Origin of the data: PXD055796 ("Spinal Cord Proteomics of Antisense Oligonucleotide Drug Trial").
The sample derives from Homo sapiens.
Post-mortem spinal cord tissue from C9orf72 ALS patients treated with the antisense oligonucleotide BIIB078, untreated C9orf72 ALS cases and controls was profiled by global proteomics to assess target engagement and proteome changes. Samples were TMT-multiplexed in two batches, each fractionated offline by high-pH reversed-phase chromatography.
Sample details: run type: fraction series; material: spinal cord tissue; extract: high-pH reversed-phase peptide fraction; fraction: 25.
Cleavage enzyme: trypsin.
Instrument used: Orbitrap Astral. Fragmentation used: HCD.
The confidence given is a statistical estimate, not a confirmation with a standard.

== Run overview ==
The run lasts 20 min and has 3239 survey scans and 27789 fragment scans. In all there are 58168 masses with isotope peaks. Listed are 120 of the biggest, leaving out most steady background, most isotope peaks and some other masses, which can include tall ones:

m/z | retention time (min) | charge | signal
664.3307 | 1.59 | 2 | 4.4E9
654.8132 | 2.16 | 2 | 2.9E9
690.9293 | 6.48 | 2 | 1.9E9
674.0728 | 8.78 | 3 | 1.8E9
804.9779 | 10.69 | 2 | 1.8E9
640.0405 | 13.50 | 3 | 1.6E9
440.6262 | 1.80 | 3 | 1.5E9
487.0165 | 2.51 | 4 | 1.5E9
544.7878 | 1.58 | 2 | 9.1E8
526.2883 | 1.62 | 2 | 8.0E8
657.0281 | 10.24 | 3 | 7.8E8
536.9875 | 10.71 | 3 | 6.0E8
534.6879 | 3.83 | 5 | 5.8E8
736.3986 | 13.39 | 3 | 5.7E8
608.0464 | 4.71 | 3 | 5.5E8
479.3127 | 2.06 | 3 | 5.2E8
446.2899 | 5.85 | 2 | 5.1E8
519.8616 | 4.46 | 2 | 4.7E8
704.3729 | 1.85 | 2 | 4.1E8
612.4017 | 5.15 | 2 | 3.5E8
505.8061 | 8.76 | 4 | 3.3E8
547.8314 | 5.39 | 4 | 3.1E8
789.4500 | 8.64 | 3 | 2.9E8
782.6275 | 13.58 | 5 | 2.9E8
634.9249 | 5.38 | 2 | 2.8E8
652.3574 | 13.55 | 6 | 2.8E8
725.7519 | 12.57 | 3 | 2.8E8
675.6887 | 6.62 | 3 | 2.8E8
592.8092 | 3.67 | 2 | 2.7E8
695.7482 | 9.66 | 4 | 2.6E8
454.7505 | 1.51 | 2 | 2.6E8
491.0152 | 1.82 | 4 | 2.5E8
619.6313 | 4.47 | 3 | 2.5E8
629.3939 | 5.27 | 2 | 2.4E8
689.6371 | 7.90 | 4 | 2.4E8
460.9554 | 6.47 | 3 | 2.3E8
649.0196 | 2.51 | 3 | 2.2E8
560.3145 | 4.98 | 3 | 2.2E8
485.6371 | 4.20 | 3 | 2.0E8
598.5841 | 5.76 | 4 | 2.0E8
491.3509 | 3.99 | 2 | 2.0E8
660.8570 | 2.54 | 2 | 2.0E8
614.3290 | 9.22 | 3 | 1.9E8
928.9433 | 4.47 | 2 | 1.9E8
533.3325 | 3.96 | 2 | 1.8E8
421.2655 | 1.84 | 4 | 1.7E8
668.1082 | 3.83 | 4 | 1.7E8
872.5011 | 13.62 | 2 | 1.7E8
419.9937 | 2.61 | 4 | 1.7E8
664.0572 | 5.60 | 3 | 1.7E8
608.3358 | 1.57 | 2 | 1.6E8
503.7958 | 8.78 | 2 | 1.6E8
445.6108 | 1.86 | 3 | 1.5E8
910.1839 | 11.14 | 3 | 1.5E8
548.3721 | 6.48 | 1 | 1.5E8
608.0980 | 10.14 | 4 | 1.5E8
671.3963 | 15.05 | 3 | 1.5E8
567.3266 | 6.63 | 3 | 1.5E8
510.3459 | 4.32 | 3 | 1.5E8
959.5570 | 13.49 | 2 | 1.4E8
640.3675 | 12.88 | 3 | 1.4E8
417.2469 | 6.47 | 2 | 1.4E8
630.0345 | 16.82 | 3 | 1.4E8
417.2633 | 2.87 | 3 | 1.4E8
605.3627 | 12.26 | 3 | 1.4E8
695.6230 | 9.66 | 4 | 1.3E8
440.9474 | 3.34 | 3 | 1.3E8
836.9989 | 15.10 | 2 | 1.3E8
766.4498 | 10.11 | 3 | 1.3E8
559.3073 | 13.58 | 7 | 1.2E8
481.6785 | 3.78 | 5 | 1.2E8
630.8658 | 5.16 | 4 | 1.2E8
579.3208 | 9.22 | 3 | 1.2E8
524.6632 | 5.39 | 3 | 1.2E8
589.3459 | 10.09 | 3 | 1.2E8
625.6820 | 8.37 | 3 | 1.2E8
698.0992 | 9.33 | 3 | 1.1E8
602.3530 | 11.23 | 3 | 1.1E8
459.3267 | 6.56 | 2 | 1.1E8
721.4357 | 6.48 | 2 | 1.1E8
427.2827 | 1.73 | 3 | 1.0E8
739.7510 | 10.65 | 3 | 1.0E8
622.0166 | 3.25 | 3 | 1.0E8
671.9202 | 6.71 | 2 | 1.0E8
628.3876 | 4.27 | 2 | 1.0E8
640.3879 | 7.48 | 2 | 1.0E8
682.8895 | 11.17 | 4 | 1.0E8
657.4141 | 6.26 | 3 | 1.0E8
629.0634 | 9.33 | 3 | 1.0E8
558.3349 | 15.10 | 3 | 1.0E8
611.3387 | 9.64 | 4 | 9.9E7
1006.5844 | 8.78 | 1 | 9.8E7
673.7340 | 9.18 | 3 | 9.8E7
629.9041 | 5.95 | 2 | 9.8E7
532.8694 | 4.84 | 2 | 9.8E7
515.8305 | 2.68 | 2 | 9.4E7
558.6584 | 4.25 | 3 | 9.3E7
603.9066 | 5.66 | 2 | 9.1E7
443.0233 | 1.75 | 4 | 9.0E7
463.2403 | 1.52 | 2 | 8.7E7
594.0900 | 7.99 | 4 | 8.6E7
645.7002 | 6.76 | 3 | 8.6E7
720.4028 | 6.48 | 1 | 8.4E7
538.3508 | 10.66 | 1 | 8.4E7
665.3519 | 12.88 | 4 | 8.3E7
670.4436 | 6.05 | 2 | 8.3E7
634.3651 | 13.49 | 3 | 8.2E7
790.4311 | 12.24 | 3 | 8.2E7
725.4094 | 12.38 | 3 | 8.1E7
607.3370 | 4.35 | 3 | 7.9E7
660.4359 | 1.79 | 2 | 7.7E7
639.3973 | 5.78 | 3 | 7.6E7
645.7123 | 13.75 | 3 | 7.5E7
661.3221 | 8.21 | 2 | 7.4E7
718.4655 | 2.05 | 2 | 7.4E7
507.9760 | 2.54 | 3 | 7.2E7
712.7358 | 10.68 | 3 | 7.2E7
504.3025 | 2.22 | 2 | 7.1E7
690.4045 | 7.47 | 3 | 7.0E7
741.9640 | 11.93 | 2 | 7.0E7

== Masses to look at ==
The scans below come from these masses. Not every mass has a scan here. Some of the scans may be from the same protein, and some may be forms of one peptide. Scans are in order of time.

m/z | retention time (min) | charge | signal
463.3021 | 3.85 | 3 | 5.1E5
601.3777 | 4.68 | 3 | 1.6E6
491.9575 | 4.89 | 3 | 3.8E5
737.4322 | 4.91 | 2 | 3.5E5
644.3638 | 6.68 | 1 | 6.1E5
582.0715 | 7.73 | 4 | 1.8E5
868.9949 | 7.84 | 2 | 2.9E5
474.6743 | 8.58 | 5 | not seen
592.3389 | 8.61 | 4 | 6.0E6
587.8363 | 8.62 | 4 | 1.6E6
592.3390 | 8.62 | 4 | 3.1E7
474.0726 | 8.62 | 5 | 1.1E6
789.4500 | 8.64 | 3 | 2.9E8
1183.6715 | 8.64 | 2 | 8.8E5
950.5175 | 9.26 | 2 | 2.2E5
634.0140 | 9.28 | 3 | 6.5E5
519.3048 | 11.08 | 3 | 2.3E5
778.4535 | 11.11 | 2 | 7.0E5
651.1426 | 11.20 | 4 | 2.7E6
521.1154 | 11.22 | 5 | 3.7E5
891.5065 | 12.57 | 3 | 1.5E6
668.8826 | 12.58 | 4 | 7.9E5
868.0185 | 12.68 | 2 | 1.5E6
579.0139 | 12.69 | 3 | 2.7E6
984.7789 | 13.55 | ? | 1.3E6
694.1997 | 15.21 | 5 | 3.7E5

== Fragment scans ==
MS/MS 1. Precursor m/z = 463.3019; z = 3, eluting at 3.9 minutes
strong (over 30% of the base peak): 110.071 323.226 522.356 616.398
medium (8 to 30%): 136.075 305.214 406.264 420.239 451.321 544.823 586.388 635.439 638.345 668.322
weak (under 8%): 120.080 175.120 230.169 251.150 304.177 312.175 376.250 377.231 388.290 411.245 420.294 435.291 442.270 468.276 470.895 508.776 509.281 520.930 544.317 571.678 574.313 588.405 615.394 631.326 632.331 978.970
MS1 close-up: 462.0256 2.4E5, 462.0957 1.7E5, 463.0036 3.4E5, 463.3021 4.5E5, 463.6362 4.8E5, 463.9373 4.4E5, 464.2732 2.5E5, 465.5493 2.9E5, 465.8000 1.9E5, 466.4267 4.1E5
Fragment assignments:
110.071,H immonium
251.150,internal LH
305.214,cleaved tag
377.231,b4(2+)
406.264,b1
451.321,y1
522.356,y2
588.405,a3
616.398,b3
635.439,y3
Rank 1: [TMTpro]-TPLHLAK[TMTpro], probability 0.98

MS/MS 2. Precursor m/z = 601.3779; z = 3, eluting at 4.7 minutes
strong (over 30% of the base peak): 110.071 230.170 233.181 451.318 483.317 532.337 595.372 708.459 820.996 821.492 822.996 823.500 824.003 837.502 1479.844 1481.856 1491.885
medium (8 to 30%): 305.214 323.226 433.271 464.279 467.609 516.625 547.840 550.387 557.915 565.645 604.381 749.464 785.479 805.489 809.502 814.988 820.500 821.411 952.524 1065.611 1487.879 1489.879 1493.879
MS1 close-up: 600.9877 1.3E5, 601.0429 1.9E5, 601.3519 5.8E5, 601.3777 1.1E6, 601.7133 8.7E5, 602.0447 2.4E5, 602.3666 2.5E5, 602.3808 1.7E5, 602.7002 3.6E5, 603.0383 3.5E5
Fragment assignments:
305.214,cleaved tag
451.318,y1
483.317,b3(2+)
547.840,b4(2+)
595.372,y3
604.381,b5(2+)
708.459,y4
837.502,y5
952.524,y6
1065.611,y7
Rank 1: [TMTpro]-K[TMTpro]LDELGSK[TMTpro], probability 0.99

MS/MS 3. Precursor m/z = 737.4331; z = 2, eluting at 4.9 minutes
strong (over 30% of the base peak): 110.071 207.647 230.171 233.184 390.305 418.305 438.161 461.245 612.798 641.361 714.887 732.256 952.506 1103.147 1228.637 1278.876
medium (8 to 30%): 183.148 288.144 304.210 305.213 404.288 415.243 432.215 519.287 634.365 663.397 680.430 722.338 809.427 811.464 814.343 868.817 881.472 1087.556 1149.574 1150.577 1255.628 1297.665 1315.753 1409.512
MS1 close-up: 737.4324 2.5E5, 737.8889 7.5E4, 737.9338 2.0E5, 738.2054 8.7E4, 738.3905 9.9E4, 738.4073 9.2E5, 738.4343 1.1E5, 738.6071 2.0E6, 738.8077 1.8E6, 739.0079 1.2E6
Fragment assignments:
305.213,cleaved tag
390.305,a1
663.397,b4
680.430,y4
811.464,y5
881.472,b6
952.506,b7
Rank 1: [TMTpro]-LSSAMSAAK[TMTpro], probability 0.99

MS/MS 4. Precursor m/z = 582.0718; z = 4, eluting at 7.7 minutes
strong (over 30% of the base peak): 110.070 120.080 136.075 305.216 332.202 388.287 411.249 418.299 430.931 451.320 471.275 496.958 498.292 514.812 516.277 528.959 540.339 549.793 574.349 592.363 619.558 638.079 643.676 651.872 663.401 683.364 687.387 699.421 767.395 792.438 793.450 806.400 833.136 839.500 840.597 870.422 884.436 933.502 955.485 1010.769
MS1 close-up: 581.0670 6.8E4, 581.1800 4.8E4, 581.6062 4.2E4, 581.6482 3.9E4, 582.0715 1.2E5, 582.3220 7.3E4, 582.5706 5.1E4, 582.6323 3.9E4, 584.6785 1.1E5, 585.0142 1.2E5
Fragment assignments:
110.070,H immonium
305.216,cleaved tag
411.249,y3
418.299,b1
574.349,b3-H2O
592.363,b3
651.872,y8(2+)
663.401,b4
687.387,y9(2+)
870.422,y7
Rank 1: [TMTpro]-LSSAMSAAK[TMTpro]AIC[Carbamidomethyl]DHVR, probability 0.90

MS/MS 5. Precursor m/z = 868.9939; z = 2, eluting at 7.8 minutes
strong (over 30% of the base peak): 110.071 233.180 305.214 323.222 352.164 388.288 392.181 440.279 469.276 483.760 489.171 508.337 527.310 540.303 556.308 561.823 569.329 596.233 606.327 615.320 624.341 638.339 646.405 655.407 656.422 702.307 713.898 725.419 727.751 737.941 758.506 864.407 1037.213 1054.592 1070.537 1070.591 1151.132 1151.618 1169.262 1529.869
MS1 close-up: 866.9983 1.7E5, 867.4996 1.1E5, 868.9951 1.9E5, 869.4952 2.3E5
Fragment assignments:
305.214,cleaved tag
440.279,a1
508.337,y2
527.310,a2
655.407,y3
725.419,b4
Rank 1: [TMTpro]-YSIGNGSVFGK[TMTpro], probability 0.55 / none of these, probability 0.45

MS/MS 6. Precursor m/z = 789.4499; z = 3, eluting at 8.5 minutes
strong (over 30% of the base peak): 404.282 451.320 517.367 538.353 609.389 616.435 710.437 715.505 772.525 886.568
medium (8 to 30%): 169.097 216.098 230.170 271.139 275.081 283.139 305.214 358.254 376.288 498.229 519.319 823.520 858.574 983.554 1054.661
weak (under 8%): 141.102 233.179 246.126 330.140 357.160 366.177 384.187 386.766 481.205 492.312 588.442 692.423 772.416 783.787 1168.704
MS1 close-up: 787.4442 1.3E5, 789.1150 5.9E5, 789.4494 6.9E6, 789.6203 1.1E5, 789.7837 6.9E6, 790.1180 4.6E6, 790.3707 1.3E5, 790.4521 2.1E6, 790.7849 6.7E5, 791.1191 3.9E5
Fragment assignments:
141.102,internal PA-CO
169.097,internal PA
216.098,internal NT
271.139,internal VGN
275.081,internal NC[Carbamidomethyl]
283.139,internal NPA
305.214,cleaved tag
330.140,internal NTN
376.288,a1
384.187,internal PANT
404.282,b1
451.320,y1
498.229,internal PANTN
517.367,b2
538.353,y2
588.442,a3
609.389,y3
616.435,b3
692.423,y4-H2O
710.437,y4
715.505,b4
772.525,b5
823.520,y5
858.574,a6
886.568,b6
983.554,y6
1054.661,b8
1168.704,b9
Rank 1: [TMTpro]-VIVVGNPANTNC[Carbamidomethyl]LTASK[TMTpro], probability 0.99

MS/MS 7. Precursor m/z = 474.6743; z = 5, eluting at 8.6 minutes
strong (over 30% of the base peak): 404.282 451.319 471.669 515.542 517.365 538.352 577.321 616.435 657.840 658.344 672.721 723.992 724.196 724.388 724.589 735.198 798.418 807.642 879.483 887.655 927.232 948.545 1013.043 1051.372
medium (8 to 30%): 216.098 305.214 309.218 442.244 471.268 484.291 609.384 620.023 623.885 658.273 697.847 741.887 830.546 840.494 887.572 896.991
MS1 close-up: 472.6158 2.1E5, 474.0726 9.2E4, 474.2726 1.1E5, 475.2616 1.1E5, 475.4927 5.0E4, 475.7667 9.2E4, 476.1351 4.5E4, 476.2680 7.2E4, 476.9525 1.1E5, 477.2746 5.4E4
Fragment assignments:
305.214,cleaved tag
404.282,b1
451.319,y1
517.365,b2
538.352,y2
609.384,y3
616.435,b3
Rank 1: [TMTpro]-VIVVGNPANTNC[Carbamidomethyl]LTASK[TMTpro] with an M+3 precursor, probability 0.85 / none of these, probability 0.15

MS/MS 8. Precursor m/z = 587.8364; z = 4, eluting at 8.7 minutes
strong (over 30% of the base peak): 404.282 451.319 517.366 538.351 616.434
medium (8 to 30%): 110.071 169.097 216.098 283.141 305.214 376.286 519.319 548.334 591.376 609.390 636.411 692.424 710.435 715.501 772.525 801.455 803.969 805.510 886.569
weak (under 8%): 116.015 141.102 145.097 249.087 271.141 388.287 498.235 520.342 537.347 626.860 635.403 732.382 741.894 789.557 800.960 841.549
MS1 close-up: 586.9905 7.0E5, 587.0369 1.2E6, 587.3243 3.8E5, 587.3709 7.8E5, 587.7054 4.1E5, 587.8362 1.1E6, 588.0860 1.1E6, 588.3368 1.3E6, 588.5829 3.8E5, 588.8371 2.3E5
Fragment assignments: -
Rank 1: no peptide assigned

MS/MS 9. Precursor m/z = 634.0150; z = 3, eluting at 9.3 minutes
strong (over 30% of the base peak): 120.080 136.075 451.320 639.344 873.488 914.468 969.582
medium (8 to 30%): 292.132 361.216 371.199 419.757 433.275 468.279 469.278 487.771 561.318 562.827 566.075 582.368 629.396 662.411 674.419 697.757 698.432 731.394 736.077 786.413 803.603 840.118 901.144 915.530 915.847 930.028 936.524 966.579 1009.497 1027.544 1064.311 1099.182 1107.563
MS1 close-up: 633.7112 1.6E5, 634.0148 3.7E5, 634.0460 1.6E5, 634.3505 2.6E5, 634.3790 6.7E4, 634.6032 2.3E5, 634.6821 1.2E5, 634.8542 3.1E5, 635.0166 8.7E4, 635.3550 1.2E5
Fragment assignments:
120.080,F immonium
136.075,Y immonium
292.132,internal YQ
451.320,y1
468.279,b1
582.368,y2
639.344,b3
786.413,b4
873.488,y4
914.468,b5
1027.544,b6
Rank 1: [TMTpro]-YGNFQLYQMK[TMTpro], probability 0.99

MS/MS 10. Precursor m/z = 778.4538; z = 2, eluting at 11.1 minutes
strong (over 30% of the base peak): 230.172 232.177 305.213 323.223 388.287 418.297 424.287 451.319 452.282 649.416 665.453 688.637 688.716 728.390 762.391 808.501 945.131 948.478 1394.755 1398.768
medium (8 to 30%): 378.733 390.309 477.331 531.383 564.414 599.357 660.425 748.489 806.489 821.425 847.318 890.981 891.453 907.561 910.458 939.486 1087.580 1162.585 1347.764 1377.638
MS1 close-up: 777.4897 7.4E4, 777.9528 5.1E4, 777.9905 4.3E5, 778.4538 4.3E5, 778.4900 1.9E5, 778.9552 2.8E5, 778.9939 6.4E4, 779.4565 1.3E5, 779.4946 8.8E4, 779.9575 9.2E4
Fragment assignments:
305.213,cleaved tag
424.287,a1
451.319,y1
452.282,b1
564.414,y2
599.357,b2
665.453,y3
728.390,b3
891.453,b4
1087.580,b6-H2O
Rank 1: [TMTpro]-FFEYTLK[TMTpro], probability 0.99

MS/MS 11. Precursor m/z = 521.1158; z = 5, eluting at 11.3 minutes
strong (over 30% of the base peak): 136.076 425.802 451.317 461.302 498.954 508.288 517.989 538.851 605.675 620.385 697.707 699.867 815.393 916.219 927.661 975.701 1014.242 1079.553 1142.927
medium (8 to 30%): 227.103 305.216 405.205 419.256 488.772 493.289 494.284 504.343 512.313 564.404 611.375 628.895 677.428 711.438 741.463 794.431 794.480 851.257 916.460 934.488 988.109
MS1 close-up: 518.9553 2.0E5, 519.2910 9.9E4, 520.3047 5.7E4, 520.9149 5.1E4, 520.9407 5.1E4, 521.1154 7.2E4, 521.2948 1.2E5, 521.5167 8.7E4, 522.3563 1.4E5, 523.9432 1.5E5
Fragment assignments:
136.076,Y immonium
305.216,cleaved tag
425.802,b2(2+)
451.317,y1
538.851,b4(2+)
564.404,y2
611.375,b5-H2O(2+)
620.385,b5(2+)
711.438,y3
Rank 1: [TMTpro]-LK[TMTpro]PEYLQALPEM[Oxidation]LK[TMTpro], probability 0.90

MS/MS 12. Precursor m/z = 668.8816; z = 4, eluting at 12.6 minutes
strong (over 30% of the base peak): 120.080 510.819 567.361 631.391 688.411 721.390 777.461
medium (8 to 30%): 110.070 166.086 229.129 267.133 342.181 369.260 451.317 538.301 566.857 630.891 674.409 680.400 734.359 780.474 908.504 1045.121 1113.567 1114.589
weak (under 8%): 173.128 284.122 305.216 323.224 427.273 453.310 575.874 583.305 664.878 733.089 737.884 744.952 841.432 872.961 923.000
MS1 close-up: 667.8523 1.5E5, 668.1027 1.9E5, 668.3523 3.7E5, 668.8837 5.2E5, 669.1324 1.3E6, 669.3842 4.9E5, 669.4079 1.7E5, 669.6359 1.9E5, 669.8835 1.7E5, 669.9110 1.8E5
Fragment assignments:
110.070,H immonium
120.080,F immonium
166.086,y1
267.133,y2
284.122,internal PAD
305.216,cleaved tag
342.181,internal PPF
369.260,b1(2+)
453.310,b3(2+)
510.819,b4(2+)
567.361,b5(2+)
631.391,b6(2+)
688.411,b7(2+)
721.390,y6
744.952,b8(2+)
780.474,b9(2+)
1113.567,y10
Rank 1: [TMTpro]-K[TMTpro]PADLQNLAPGTHPPFITF, probability 0.99

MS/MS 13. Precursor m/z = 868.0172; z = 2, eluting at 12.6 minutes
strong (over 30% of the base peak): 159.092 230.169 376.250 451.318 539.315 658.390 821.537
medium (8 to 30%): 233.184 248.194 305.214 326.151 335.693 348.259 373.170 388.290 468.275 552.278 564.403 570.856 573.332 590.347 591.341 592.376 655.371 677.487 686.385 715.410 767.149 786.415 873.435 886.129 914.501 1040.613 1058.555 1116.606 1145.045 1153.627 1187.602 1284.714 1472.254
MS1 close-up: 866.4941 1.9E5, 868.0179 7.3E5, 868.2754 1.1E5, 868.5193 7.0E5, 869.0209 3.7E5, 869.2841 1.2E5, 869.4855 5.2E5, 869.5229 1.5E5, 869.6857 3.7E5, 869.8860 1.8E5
Fragment assignments:
305.214,cleaved tag
348.259,a1
373.170,internal LDGS
376.250,b1
451.318,y1
539.315,b2
564.403,y2
590.347,y8-NH3(2+)
658.390,a3
677.487,y3
686.385,b3
821.537,y5
914.501,b5
1058.555,b7
1153.627,b8-H2O
1284.714,b9
Rank 1: [TMTpro]-AYFLDGSLLK[TMTpro], probability 0.99

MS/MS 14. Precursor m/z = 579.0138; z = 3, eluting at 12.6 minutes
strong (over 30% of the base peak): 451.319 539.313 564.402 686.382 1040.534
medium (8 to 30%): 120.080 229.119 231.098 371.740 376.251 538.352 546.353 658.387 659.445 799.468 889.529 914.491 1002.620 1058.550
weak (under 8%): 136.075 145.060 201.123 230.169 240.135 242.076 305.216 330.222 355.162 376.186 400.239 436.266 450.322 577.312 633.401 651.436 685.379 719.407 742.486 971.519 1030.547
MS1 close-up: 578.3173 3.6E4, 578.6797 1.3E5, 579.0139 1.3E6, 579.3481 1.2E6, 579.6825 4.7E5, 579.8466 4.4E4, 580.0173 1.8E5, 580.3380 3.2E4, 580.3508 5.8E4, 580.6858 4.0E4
Same neutral mass as scan 13, at another charge and at about the same time. Recurring here: that scan's b1, b2, b3, b5, b7, y1 and y2.
Fragment assignments:
120.080,F immonium
136.075,Y immonium
145.060,internal GS
201.123,internal SL
229.119,internal LD
305.216,cleaved tag
376.186,internal FLD
376.251,b1
451.319,y1
539.313,b2
564.402,y2
658.387,a3
686.382,b3
799.468,b4
914.491,b5
971.519,b6
1030.547,a7
1040.534,b7-H2O
1058.550,b7
Rank 1: [TMTpro]-AYFLDGSLLK[TMTpro], probability 0.99

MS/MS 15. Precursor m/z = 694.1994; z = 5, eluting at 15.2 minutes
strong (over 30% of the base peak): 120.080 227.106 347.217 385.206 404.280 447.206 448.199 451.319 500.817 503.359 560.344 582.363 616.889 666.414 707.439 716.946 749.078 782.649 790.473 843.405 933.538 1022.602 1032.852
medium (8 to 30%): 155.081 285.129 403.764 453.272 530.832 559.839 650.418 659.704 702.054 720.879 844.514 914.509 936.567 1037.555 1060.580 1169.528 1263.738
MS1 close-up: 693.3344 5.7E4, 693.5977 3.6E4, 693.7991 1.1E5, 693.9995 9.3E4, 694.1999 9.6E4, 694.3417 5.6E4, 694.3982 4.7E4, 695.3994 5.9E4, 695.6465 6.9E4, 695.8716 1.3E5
Fragment assignments:
120.080,F immonium
155.081,internal GP
404.280,b1
451.319,y1
503.359,b2
560.344,y8(2+)
616.889,y9(2+)
650.418,b3
666.414,y10(2+)
707.439,b4
716.946,y11(2+)
790.473,y12(2+)
933.538,b6
1060.580,y17(2+)
Rank 1: [TMTpro]-VVFGPELVSLGPEEQFTVLSLSAGRPK[TMTpro] with an M+2 precursor, probability 0.90

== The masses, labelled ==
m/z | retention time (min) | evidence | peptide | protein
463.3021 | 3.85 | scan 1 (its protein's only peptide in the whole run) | [TMTpro]-TPLHLAK[TMTpro] | ANKRD54 (rests on one peptide)
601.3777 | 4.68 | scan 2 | [TMTpro]-K[TMTpro]LDELGSK[TMTpro] | CLDN11
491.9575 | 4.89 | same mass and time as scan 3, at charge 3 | [TMTpro]-LSSAMSAAK[TMTpro] | MDH1
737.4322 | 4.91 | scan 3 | [TMTpro]-LSSAMSAAK[TMTpro] | MDH1
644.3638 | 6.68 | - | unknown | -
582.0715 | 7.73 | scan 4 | [TMTpro]-LSSAMSAAK[TMTpro]AIC[Carbamidomethyl]DHVR | MDH1
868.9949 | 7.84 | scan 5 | [TMTpro]-YSIGNGSVFGK[TMTpro] (uncertain) | MDH1, if the peptide is right
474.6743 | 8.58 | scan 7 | [TMTpro]-VIVVGNPANTNC[Carbamidomethyl]LTASK[TMTpro] with an M+3 precursor | MDH1
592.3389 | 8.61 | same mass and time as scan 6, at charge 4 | [TMTpro]-VIVVGNPANTNC[Carbamidomethyl]LTASK[TMTpro] | MDH1
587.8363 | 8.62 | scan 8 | unknown | -
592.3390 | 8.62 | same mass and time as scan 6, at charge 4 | [TMTpro]-VIVVGNPANTNC[Carbamidomethyl]LTASK[TMTpro] | MDH1
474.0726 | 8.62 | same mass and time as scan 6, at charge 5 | [TMTpro]-VIVVGNPANTNC[Carbamidomethyl]LTASK[TMTpro] | MDH1
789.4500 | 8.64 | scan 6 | [TMTpro]-VIVVGNPANTNC[Carbamidomethyl]LTASK[TMTpro] | MDH1
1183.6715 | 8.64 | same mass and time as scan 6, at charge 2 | [TMTpro]-VIVVGNPANTNC[Carbamidomethyl]LTASK[TMTpro] | MDH1
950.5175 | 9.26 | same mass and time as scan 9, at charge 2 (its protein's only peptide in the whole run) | [TMTpro]-YGNFQLYQMK[TMTpro] | IFIT2 (rests on one peptide)
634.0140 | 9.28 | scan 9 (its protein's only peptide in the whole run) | [TMTpro]-YGNFQLYQMK[TMTpro] | IFIT2 (rests on one peptide)
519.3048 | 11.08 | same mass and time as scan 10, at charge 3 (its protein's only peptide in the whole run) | [TMTpro]-FFEYTLK[TMTpro] | SLC9A7 (rests on one peptide)
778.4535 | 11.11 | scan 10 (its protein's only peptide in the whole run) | [TMTpro]-FFEYTLK[TMTpro] | SLC9A7 (rests on one peptide)
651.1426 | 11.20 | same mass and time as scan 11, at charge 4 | [TMTpro]-LK[TMTpro]PEYLQALPEM[Oxidation]LK[TMTpro] | GSTM2
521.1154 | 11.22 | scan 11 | [TMTpro]-LK[TMTpro]PEYLQALPEM[Oxidation]LK[TMTpro] | GSTM2
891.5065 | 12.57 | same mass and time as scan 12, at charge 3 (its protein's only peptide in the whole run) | [TMTpro]-K[TMTpro]PADLQNLAPGTHPPFITF | CLIC4 (rests on one peptide)
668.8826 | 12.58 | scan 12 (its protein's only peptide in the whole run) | [TMTpro]-K[TMTpro]PADLQNLAPGTHPPFITF | CLIC4 (rests on one peptide)
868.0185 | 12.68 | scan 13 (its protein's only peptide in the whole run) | [TMTpro]-AYFLDGSLLK[TMTpro] | SPTA1 (rests on one peptide)
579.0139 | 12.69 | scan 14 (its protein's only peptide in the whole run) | [TMTpro]-AYFLDGSLLK[TMTpro] | SPTA1 (rests on one peptide)
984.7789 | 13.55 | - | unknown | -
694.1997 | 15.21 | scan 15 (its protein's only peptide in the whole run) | [TMTpro]-VVFGPELVSLGPEEQFTVLSLSAGRPK[TMTpro] with an M+2 precursor | MVP (rests on one peptide)

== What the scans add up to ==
- Scans 3, 4, 6 and 7: 3 peptides of Malate dehydrogenase, cytoplasmic (MDH1, P40925). These scans cover residues 126-142 and 240-255 of its 334 residues. Scan 5 may belong here too.